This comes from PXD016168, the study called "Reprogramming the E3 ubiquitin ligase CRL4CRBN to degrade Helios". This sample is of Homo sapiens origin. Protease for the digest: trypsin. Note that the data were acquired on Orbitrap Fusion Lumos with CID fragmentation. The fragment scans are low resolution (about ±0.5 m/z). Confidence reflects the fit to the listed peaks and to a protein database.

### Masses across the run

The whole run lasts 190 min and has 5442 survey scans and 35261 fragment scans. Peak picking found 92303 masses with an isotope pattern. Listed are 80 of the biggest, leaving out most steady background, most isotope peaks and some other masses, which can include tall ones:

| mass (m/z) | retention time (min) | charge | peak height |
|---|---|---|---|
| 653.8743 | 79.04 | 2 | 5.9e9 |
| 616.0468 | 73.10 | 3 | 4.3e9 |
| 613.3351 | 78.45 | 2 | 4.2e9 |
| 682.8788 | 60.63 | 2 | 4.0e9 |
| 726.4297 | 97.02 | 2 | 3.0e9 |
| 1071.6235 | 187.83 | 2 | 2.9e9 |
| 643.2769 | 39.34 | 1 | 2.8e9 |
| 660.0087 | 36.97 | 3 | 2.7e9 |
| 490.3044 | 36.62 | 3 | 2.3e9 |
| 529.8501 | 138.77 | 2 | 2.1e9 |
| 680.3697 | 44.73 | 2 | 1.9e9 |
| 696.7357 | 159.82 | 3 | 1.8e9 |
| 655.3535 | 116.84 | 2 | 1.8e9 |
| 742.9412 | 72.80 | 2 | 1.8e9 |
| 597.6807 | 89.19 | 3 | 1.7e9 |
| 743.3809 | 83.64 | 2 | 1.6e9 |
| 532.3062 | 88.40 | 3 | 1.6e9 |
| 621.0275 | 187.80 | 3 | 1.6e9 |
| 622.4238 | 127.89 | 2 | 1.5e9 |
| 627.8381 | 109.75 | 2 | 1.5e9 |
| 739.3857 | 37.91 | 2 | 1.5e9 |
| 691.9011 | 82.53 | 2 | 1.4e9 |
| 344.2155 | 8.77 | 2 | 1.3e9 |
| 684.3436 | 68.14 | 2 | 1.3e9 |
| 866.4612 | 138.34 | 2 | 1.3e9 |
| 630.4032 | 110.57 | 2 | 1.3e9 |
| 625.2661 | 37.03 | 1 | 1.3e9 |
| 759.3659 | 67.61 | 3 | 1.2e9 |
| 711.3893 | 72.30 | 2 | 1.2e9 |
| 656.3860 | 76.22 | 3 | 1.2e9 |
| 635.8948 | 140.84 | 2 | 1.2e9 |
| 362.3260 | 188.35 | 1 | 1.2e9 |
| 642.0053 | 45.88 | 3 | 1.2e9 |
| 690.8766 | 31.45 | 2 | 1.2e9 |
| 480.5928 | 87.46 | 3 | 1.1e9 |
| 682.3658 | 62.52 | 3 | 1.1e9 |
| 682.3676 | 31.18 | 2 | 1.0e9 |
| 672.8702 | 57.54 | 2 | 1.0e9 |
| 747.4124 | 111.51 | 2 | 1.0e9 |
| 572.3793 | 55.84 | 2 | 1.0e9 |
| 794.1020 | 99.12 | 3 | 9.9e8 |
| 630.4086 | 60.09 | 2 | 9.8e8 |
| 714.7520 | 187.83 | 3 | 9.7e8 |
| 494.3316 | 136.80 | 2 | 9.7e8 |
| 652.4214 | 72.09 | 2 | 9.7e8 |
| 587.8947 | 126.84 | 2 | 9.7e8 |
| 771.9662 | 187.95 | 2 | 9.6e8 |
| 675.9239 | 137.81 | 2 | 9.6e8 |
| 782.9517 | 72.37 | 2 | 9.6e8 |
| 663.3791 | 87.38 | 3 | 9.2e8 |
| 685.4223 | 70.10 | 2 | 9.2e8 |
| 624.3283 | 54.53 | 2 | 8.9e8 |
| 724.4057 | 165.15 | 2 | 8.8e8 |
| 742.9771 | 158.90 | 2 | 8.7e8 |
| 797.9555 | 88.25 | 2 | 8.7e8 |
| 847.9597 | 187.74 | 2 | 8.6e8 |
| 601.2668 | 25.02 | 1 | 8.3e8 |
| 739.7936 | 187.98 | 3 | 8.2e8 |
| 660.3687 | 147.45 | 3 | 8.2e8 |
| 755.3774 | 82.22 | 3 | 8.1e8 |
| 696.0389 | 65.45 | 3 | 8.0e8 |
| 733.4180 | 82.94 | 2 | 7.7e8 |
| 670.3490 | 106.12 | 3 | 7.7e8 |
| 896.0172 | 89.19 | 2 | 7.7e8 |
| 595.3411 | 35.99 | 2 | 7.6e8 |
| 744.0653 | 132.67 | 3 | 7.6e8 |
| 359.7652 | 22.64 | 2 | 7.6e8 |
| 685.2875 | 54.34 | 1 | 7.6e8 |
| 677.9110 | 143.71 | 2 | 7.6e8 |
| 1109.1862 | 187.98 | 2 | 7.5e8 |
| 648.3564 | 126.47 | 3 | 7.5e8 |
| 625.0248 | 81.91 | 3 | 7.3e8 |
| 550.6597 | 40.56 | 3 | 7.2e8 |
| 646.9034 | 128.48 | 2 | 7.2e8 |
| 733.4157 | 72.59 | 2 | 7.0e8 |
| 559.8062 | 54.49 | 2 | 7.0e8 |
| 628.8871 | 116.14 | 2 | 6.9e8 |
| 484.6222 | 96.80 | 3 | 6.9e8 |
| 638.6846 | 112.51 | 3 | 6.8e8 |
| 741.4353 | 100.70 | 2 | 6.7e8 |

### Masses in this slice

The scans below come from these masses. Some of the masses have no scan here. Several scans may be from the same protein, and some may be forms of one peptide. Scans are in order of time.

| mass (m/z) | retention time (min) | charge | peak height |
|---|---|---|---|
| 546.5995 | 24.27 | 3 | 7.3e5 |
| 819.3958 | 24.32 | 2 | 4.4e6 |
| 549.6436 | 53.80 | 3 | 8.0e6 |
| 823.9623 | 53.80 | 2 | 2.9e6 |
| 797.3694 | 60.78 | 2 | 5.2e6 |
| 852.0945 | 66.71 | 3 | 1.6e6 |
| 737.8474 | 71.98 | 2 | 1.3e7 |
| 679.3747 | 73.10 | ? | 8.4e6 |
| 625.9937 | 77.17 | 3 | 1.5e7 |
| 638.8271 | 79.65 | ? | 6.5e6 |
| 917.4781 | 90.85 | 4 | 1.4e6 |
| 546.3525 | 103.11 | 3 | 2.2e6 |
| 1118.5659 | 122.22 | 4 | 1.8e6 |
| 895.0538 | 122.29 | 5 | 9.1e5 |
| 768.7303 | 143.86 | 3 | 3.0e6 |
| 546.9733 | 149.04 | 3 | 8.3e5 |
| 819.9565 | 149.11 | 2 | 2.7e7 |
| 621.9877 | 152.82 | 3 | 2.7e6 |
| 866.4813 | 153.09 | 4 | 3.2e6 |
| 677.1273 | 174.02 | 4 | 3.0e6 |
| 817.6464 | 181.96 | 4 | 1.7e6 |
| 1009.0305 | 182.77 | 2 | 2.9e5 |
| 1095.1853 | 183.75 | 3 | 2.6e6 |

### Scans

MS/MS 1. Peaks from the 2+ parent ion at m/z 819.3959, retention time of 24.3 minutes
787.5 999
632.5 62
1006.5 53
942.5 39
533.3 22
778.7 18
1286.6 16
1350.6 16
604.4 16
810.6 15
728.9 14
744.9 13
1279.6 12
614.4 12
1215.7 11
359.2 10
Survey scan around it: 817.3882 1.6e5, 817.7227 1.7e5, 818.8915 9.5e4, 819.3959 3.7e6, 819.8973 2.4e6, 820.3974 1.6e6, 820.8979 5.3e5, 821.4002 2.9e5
Best candidate: (+229.16)-ESSVPM(+15.99)C(+57.02)QGELR (confidence 0.90)
From: Prolyl 3-hydroxylase OGFOD1 (OGFOD1, Q8N543)
Annotated peaks: 359.2 = b1, 533.3 = b3, 614.4 = b4-H2O, 632.5 = b4, 1006.5 = y8, 1350.6 = b10

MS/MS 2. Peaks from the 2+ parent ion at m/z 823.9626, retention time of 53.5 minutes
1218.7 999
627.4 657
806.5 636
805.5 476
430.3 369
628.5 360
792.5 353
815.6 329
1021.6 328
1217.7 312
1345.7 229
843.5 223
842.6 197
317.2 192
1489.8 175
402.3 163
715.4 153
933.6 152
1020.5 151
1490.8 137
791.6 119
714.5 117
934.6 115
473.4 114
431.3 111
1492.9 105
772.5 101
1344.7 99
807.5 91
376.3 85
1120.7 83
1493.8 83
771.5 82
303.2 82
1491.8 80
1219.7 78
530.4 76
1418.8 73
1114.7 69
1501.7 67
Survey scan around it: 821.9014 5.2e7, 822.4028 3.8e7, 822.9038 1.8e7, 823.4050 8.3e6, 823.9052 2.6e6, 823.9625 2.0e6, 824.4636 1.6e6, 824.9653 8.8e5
Best candidate: (+229.16)-SIPYDQSPGPK(+229.16) (confidence 0.99)
From: Growth hormone-inducible transmembrane protein (GHITM, Q9H3K2)
Annotated peaks: 317.2 = b1, 376.3 = y1, 402.3 = a2, 430.3 = b2, 431.3 = b2 M+1, 473.4 = y2, 530.4 = y3, 627.4 = y4, 628.5 = y4 M+1, 714.5 = y5, 805.5 = b5, 842.6 = y6, 933.6 = b6, 934.6 = b6 M+1, 1020.5 = b7, 1120.7 = y8, 1217.7 = y9

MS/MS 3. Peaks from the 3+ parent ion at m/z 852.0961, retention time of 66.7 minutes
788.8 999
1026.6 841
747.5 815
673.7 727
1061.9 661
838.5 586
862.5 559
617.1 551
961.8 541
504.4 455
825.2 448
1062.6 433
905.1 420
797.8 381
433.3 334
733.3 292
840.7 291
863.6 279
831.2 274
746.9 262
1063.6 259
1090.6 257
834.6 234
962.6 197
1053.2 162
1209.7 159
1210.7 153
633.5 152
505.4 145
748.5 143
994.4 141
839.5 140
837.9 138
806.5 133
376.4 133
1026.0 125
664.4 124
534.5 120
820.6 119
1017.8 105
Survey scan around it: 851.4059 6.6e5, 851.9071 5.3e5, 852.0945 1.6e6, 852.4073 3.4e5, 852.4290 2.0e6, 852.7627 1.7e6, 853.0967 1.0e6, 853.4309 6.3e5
Best candidate: (+229.16)-M(+15.99)HSPQTSAM(+15.99)LFTVDNEAGK(+229.16) (confidence 0.99)
From: Alanine--tRNA ligase, cytoplasmic (AARS1, P49588)
Annotated peaks: 376.4 = y1, 433.3 = y2, 504.4 = y3, 505.4 = y3 M+1, 617.1 = b9^2, 633.5 = y4, 664.4 = b10-H2O^2, 673.7 = b10^2, 746.9 = b11^2, 747.5 = y5, 748.5 = y5 M+1, 797.8 = b12^2, 837.9 = b13-H2O^2, 862.5 = y6, 863.6 = y6 M+1, 961.8 = b15^2, 1026.0 = b16^2, 1061.9 = b17^2, 1062.6 = y8, 1063.6 = y8 M+1, 1209.7 = y9, 1210.7 = y9 M+1

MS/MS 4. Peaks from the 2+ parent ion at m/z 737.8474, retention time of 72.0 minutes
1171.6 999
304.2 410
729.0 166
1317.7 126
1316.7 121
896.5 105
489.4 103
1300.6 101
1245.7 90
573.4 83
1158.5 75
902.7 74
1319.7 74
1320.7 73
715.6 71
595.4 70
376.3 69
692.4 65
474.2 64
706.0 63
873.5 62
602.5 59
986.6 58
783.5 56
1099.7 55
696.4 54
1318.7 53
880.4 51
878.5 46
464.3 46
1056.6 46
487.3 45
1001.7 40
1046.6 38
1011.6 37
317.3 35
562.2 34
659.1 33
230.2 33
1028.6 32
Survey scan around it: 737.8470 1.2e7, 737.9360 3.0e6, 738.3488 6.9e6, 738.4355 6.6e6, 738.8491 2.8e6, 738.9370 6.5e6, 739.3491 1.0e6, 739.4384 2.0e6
Best candidate: (+229.16)-SFMTSIC(+57.02)DER (confidence 0.99)
From: ATP-citrate synthase (ACLY, P53396)
Annotated peaks: 304.2 = y2, 317.3 = b1, 464.3 = b2, 562.2 = y4-NH3, 595.4 = b3, 692.4 = y5, 696.4 = b4, 729.0 = p-H2O^2, 783.5 = b5, 878.5 = b6-H2O, 880.4 = y7, 896.5 = b6, 1011.6 = y8, 1028.6 = a7, 1056.6 = b7, 1158.5 = y9, 1171.6 = b8, 1300.6 = b9

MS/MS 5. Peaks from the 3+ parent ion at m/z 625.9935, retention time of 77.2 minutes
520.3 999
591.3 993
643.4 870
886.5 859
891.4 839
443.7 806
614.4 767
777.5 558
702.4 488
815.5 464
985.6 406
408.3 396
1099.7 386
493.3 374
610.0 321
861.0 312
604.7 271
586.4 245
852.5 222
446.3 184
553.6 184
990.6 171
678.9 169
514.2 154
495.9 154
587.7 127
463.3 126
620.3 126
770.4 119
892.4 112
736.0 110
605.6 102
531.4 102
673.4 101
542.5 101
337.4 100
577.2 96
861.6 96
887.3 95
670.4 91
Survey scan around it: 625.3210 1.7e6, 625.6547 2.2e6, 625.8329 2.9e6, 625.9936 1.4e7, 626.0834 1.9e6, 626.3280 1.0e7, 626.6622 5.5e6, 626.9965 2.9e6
Best candidate: (+229.16)-QQTDIAVNWAGGLHH (confidence 0.99)
From: Histone deacetylase 1 (HDAC1, Q13547)
Annotated peaks: 446.3 = y8^2, 463.3 = y4, 493.3 = b7^2, 495.9 = y9^2, 520.3 = y5, 531.4 = y10^2, 591.3 = y6, 620.3 = p-H2O^3, 643.4 = b9^2, 678.9 = b10^2, 702.4 = b4, 736.0 = b12^2, 777.5 = y7, 815.5 = b5, 861.0 = b14^2, 886.5 = b6, 887.3 = b6 M+1, 891.4 = y8, 892.4 = y8 M+1, 985.6 = b7, 990.6 = y9, 1099.7 = b8

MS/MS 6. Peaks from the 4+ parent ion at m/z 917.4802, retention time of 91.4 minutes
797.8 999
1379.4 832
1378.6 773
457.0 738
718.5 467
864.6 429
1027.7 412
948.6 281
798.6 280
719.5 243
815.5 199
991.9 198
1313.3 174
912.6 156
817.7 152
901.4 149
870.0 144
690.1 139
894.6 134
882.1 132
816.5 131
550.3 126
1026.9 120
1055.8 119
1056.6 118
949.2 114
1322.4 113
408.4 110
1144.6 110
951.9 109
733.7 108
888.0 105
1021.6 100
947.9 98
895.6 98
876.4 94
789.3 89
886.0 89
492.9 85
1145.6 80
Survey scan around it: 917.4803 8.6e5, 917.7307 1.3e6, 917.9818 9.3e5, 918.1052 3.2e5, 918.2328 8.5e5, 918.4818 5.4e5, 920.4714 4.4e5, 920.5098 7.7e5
Best candidate: (+229.16)-C(+57.02)AVGPNRPPTVSQPGFSAGPSSSSSLPPPASSK(+229.16) (confidence 0.90)
From: Mediator of RNA polymerase II transcription subunit 13-like (MED13L, Q71F56)
Annotated peaks: 408.4 = y6^2, 457.0 = y7^2, 492.9 = b7^2, 550.3 = y3, 690.1 = b11^2, 718.5 = y5, 719.5 = y5 M+1, 733.7 = b12^2, 797.8 = b13^2, 815.5 = y6, 816.5 = y6 M+1, 894.6 = y7-H2O, 895.6 = y7-H2O M+1, 912.6 = y7, 947.9 = b16^2, 991.9 = b17^2, 1026.9 = b18^2, 1055.8 = b19^2, 1378.6 = b11 or b26^2

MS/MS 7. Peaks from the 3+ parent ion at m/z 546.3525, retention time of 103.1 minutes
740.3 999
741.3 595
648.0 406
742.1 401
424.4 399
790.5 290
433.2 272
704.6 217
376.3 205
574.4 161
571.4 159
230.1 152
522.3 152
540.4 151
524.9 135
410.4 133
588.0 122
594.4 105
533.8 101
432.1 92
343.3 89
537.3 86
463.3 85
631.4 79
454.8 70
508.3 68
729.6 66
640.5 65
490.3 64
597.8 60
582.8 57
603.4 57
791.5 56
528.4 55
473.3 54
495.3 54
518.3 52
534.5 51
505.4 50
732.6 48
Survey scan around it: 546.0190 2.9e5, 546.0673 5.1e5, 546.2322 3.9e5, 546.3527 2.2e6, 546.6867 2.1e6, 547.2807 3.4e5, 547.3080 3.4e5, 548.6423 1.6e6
Best candidate: (+229.16)-IFK(+229.16)PVMSK(+229.16) (confidence 0.99)
From: Histone deacetylase 1 (HDAC1, Q13547)
Annotated peaks: 343.3 = b1, 376.3 = y1, 424.4 = b3^2, 463.3 = y2, 490.3 = b2, 522.3 = b5^2, 540.4 = p-H2O^3, 574.4 = y6^2, 588.0 = b6^2, 594.4 = y3, 631.4 = b7^2, 648.0 = y7^2, 790.5 = y5, 791.5 = y5 M+1

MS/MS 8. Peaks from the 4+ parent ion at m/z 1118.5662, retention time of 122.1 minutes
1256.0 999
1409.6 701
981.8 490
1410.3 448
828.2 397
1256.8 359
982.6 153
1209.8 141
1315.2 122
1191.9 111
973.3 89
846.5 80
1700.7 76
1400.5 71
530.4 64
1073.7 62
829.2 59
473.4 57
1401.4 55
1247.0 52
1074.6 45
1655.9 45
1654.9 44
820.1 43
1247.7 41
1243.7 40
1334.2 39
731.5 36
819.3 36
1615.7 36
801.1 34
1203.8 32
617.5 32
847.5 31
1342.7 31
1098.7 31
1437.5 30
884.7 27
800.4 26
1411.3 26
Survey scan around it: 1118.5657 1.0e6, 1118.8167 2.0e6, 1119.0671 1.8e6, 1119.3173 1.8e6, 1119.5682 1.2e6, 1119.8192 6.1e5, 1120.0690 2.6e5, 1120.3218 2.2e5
Best candidate: (+229.16)-NSQQDLNTPDTRPAGLEEADQPPLPGEQGINLDNSGPK(+229.16) (confidence 0.90)
From: Nuclear receptor coactivator 6 (NCOA6, Q14686)
Annotated peaks: 473.4 = y2, 530.4 = y3, 617.5 = y4, 731.5 = y5, 800.4 = b12^2, 828.2 = y14^2, 846.5 = y6, 847.5 = y6 M+1, 981.8 = y17^2, 1073.7 = y8, 1074.6 = y8 M+1, 1098.7 = b18^2, 1191.9 = b20^2, 1243.7 = y10, 1256.0 = b21^2, 1315.2 = y23-H2O^2, 1342.7 = b10, 1409.6 = b24^2, 1654.9 = y14, 1655.9 = y14 M+1

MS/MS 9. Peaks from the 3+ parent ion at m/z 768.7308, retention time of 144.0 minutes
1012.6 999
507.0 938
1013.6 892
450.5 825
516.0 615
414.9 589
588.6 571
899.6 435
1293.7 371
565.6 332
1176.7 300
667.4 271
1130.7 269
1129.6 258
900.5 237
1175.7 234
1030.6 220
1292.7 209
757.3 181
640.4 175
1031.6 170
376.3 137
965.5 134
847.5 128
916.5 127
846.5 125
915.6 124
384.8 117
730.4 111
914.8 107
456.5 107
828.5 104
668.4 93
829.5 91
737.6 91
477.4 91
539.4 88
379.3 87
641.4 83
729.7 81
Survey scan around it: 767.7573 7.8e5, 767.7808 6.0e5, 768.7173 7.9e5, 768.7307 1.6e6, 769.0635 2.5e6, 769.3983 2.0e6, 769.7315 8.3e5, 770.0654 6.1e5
Best candidate: (+229.16)-DEPSVAAMVYPFTGD(-18.01)HK(+229.16) (confidence 0.60); or (+229.16)-DEPSVAAMVYPFT(-18.01)GDHK(+229.16) (confidence 0.25)
Same sequence; the site is what is uncertain.
From: ATP-citrate synthase (ACLY, P53396)
Annotated peaks (top candidate): 376.3 = y1, 379.3 = b5^2, 384.8 = y5^2, 414.9 = b6^2, 450.5 = b7^2, 507.0 = y7^2 or b8-H2O^2, 516.0 = b8^2, 565.6 = b9^2, 588.6 = y8^2, 640.4 = b4-H2O, 641.4 = b4-H2O M+1, 667.4 = y4, 668.4 = y4 M+1, 757.3 = b5, 828.5 = b6, 899.6 = b7, 900.5 = b7 M+1, 915.6 = y6, 1012.6 = y7, 1030.6 = b8, 1031.6 = b8 M+1, 1129.6 = b9, 1175.7 = y8, 1292.7 = b10

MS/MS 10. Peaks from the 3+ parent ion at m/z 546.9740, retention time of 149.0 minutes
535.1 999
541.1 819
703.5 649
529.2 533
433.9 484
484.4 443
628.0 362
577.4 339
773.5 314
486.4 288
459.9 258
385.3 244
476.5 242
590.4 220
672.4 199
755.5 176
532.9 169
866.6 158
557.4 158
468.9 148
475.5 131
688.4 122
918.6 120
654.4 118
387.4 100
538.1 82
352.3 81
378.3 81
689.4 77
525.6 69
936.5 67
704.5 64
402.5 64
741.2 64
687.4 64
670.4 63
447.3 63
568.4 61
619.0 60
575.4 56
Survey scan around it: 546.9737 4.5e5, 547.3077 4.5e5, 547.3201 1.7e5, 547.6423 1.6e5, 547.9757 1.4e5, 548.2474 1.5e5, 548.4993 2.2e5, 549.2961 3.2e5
Best candidate: (+229.16)-VFNIYTDATPLR (confidence 0.99)
From: ATP-dependent RNA helicase DDX51 (DDX51, Q8N8A6)
Annotated peaks: 352.3 = b4^2, 378.3 = y7-H2O^2, 385.3 = y3, 387.4 = y7^2, 433.9 = b5^2, 459.9 = y8-H2O^2, 468.9 = y8^2, 475.5 = b6-H2O^2, 484.4 = b6^2, 486.4 = y4, 525.6 = y9^2, 532.9 = b7-H2O^2, 541.1 = p-H2O^3, 557.4 = y5, 568.4 = b8-H2O^2, 577.4 = b8^2, 590.4 = b3, 619.0 = b9-H2O^2, 628.0 = b9^2, 654.4 = y6-H2O, 672.4 = y6, 703.5 = b4, 704.5 = b4 M+1, 755.5 = y7-H2O, 773.5 = y7, 866.6 = b5, 918.6 = y8-H2O, 936.5 = y8

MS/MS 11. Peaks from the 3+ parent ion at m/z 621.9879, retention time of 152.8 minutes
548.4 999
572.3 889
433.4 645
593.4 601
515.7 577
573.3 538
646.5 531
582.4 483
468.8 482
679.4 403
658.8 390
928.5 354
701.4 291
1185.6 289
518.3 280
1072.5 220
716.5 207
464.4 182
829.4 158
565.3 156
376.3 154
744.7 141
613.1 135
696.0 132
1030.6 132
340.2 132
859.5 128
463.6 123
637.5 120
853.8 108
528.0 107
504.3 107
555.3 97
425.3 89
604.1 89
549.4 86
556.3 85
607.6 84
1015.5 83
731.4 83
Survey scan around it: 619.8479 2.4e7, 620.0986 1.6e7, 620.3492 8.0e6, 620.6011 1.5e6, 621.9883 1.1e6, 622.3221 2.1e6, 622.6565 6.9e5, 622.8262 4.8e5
Best candidate: ASEWVQQVSGLMDGK(+229.16) (confidence 0.99)
From: Alanine--tRNA ligase, cytoplasmic (AARS1, P49588)
Annotated peaks: 340.2 = y4^2, 376.3 = y1, 425.3 = y6^2, 433.4 = y2, 468.8 = y7^2, 518.3 = y8^2, 528.0 = b10-H2O^2, 548.4 = y3, 549.4 = y3 M+1, 555.3 = b5-H2O, 582.4 = y9^2, 593.4 = b11^2, 637.5 = y10-H2O^2, 646.5 = y10^2, 658.8 = b12^2, 679.4 = y4, 696.0 = y11^2, 701.4 = b6, 716.5 = b13^2, 829.4 = b7, 853.8 = y13^2, 928.5 = b8, 1015.5 = b9, 1072.5 = b10, 1185.6 = b11

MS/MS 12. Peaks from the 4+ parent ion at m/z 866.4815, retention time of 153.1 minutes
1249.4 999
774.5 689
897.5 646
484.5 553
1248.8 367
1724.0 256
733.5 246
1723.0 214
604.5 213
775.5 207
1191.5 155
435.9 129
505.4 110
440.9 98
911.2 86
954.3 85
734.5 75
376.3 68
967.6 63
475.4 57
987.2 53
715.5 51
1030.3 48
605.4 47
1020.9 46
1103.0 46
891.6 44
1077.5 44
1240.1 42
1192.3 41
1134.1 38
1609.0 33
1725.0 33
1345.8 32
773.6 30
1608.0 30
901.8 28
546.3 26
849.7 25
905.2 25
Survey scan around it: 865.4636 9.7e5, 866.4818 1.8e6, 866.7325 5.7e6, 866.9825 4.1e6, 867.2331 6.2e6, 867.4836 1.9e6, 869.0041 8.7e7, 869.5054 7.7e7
Best candidate: (+229.16)-TSQLDPPALQAPRPLPQLLDDPHEVEK(+229.16) (confidence 0.90)
From: Rho GTPase-activating protein 9 (ARHGAP9, Q9BRR9)
Annotated peaks: 376.3 = y1, 435.9 = y5^2, 484.5 = y6^2, 505.4 = y2, 546.3 = b3, 604.5 = y3, 605.4 = y3 M+1, 715.5 = y4-H2O, 733.5 = y4, 734.5 = y4 M+1, 774.5 = b5, 775.5 = b5 M+1, 897.5 = y22^3, 911.2 = b23^3, 954.3 = b24^3, 967.6 = y6, 1020.9 = b17^2, 1077.5 = b18^2, 1134.1 = b19^2, 1191.5 = b20^2

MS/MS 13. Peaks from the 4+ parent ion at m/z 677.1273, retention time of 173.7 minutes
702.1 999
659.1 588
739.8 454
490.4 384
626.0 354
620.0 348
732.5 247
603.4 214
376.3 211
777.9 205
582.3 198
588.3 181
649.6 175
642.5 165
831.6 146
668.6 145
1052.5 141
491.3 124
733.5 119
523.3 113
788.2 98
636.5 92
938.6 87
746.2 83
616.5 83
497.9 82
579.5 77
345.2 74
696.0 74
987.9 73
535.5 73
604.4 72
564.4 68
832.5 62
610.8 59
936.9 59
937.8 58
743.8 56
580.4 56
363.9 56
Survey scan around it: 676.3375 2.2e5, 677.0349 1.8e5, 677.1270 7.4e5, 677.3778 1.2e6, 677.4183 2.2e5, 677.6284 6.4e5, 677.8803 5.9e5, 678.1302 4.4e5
Best candidate: (+229.16)-DPFHASC(+57.02)LPVHIGTLVELNK(+229.16) (confidence 0.99)
From: Cell division cycle protein 16 homolog (CDC16, Q13042)
Annotated peaks: 345.2 = b1, 363.9 = b4^2, 376.3 = y1, 490.4 = y2, 491.3 = y2 M+1, 497.9 = b11^3, 579.5 = b8^2, 588.3 = b14^3, 603.4 = y3, 604.4 = y3 M+1, 626.0 = b15^3, 659.1 = b16^3, 668.6 = b10-H2O^2 or y10-NH3^2, 702.1 = b17^3, 732.5 = y4, 733.5 = y4 M+1, 739.8 = b18^3, 746.2 = b11^2, 831.6 = y5, 832.5 = y5 M+1, 987.9 = b16^2, 1052.5 = b17^2

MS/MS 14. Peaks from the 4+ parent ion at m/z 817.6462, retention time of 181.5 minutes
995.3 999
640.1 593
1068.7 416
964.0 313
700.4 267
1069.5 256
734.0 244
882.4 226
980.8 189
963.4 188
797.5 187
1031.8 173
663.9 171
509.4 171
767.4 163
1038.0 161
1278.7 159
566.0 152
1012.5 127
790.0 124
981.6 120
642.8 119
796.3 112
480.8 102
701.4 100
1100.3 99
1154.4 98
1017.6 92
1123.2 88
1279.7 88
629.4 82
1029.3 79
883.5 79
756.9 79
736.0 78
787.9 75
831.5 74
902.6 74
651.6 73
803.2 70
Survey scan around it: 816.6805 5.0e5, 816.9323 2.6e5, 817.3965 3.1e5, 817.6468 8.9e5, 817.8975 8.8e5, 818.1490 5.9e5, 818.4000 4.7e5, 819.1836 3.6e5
Best candidate: (+229.16)-EAQAAMEGLNGQDLM(+15.99)GQPISVDWC(+57.02)FVR (confidence 0.90)
From: RNA-binding protein 8A (RBM8A, Q9Y5S9)
Annotated peaks: 480.8 = b7^2, 509.4 = b8^2, 566.0 = b9^2, 629.4 = b4, 640.1 = y10^2, 651.6 = b11^2, 700.4 = b5, 701.4 = b5 M+1, 767.4 = y5, 831.5 = b6, 882.4 = y6, 883.5 = y6 M+1, 963.4 = y7-H2O, 981.6 = y7, 995.3 = b17^2, 1012.5 = y17^2, 1017.6 = b8, 1068.7 = y8, 1278.7 = y10, 1279.7 = y10 M+1

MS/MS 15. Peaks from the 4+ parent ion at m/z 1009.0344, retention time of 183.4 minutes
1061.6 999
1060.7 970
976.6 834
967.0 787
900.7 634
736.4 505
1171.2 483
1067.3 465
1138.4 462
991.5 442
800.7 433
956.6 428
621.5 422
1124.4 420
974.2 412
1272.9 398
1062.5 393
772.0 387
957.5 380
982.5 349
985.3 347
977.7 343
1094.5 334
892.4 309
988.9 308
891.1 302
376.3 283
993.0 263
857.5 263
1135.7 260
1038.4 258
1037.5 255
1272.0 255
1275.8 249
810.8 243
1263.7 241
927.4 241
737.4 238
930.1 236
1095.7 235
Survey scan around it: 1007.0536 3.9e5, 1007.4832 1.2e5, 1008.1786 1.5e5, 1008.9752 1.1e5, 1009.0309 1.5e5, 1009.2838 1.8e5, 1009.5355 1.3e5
Best candidate: (+229.16)-TPLHAAAFTDHVEC(+57.02)LQLLLSHNAQVNSVDSTGK(+229.16) picked at isotope +1 (confidence 0.85)
From: Serine/threonine-protein phosphatase 6 regulatory ankyrin repeat subunit A (ANKRD28, O15084)
Annotated peaks: 376.3 = y1, 621.5 = y4, 736.4 = y5, 737.4 = y5 M+1, 993.0 = y25-H2O^3, 1037.5 = b26^3, 1038.4 = b8, 1124.4 = b18^2, 1135.7 = y9, 1263.7 = y10, 1272.0 = y21^2

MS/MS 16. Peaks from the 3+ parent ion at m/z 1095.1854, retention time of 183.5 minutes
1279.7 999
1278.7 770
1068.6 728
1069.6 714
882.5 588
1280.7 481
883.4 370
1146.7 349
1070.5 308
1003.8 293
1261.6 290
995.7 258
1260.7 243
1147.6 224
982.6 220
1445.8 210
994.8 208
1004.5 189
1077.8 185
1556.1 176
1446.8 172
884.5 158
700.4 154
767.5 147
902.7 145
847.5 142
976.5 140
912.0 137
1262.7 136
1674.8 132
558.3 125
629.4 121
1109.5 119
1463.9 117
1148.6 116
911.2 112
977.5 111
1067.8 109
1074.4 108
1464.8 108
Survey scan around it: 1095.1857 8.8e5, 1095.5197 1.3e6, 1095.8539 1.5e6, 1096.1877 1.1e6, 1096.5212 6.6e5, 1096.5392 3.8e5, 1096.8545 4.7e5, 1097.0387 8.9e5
Relative to scan 14, this peptide measures about 15.98 Da heavier. Shared peaks include scan 14's b4, b5, y5, y6, y8 and y10. Moved by the same mass: that scan's b6 to 847.5.
Best candidate: (+229.16)-EAQAAM(+15.99)EGLNGQDLM(+15.99)GQPISVDWC(+57.02)FVR (confidence 0.99)
From: RNA-binding protein 8A (RBM8A, Q9Y5S9)
Annotated peaks: 558.3 = b3, 629.4 = b4, 700.4 = b5, 767.5 = y5, 847.5 = b6, 882.5 = y6, 883.4 = y6 M+1, 911.2 = b15^2 or y15-H2O^2, 976.5 = b7, 977.5 = b7 M+1, 994.8 = b17-H2O^2, 1003.8 = b17^2 or y17-H2O^2, 1068.6 = y8, 1146.7 = b9, 1147.6 = b9 M+1, 1260.7 = b10, 1261.6 = y10-NH3, 1262.7 = y10-NH3 M+1, 1278.7 = y10, 1445.8 = b12, 1463.9 = y12, 1464.8 = y12 M+1

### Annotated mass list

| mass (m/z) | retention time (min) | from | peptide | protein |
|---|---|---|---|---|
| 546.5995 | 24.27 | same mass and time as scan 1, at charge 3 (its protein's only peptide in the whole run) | (+229.16)-ESSVPM(+15.99)C(+57.02)QGELR | OGFOD1 (rests on one peptide) |
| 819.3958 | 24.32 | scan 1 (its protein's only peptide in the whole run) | (+229.16)-ESSVPM(+15.99)C(+57.02)QGELR | OGFOD1 (rests on one peptide) |
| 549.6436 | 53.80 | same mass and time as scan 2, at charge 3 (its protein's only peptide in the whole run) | (+229.16)-SIPYDQSPGPK(+229.16) | GHITM (rests on one peptide) |
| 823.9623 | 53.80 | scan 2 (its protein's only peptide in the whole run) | (+229.16)-SIPYDQSPGPK(+229.16) | GHITM (rests on one peptide) |
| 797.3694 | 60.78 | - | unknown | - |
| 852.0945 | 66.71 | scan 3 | (+229.16)-M(+15.99)HSPQTSAM(+15.99)LFTVDNEAGK(+229.16) | AARS1 |
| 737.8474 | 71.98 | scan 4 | (+229.16)-SFMTSIC(+57.02)DER | ACLY |
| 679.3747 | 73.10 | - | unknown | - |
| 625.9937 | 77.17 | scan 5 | (+229.16)-QQTDIAVNWAGGLHH | HDAC1 |
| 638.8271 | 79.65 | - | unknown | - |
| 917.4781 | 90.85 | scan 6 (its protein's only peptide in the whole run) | (+229.16)-C(+57.02)AVGPNRPPTVSQPGFSAGPSSSSSLPPPASSK(+229.16) | MED13L (rests on one peptide) |
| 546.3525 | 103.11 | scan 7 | (+229.16)-IFK(+229.16)PVMSK(+229.16) | HDAC1 |
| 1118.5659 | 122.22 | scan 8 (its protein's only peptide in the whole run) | (+229.16)-NSQQDLNTPDTRPAGLEEADQPPLPGEQGINLDNSGPK(+229.16) | NCOA6 (rests on one peptide) |
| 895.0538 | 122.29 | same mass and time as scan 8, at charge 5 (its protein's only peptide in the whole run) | (+229.16)-NSQQDLNTPDTRPAGLEEADQPPLPGEQGINLDNSGPK(+229.16) | NCOA6 (rests on one peptide) |
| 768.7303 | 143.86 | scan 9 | (+229.16)-DEPSVAAMVYPFTGD(-18.01)HK(+229.16) (site uncertain) | ACLY |
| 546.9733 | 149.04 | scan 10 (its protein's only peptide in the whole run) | (+229.16)-VFNIYTDATPLR | DDX51 (rests on one peptide) |
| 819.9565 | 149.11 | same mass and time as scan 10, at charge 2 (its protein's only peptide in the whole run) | (+229.16)-VFNIYTDATPLR | DDX51 (rests on one peptide) |
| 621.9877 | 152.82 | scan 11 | ASEWVQQVSGLMDGK(+229.16) | AARS1 |
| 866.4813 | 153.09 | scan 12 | (+229.16)-TSQLDPPALQAPRPLPQLLDDPHEVEK(+229.16) | ARHGAP9 |
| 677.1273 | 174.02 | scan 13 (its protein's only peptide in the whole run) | (+229.16)-DPFHASC(+57.02)LPVHIGTLVELNK(+229.16) | CDC16 (rests on one peptide) |
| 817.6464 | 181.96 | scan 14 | (+229.16)-EAQAAMEGLNGQDLM(+15.99)GQPISVDWC(+57.02)FVR | RBM8A |
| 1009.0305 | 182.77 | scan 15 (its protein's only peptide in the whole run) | (+229.16)-TPLHAAAFTDHVEC(+57.02)LQLLLSHNAQVNSVDSTGK(+229.16) picked at isotope +1 | ANKRD28 (rests on one peptide) |
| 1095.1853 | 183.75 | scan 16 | (+229.16)-EAQAAM(+15.99)EGLNGQDLM(+15.99)GQPISVDWC(+57.02)FVR | RBM8A |

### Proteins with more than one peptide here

- Scans 3 and 11: 2 peptides of Alanine--tRNA ligase, cytoplasmic (AARS1, P49588). These scans cover residues 880-898 and 916-930 of its 968 residues.
- Scans 4 and 9: 2 peptides of ATP-citrate synthase (ACLY, P53396). These scans cover residues 522-538 and 839-848 of its 1101 residues.
- Scans 5 and 7: 2 peptides of Histone deacetylase 1 (HDAC1, Q13547). These scans cover residues 127-141 and 240-247 of its 482 residues.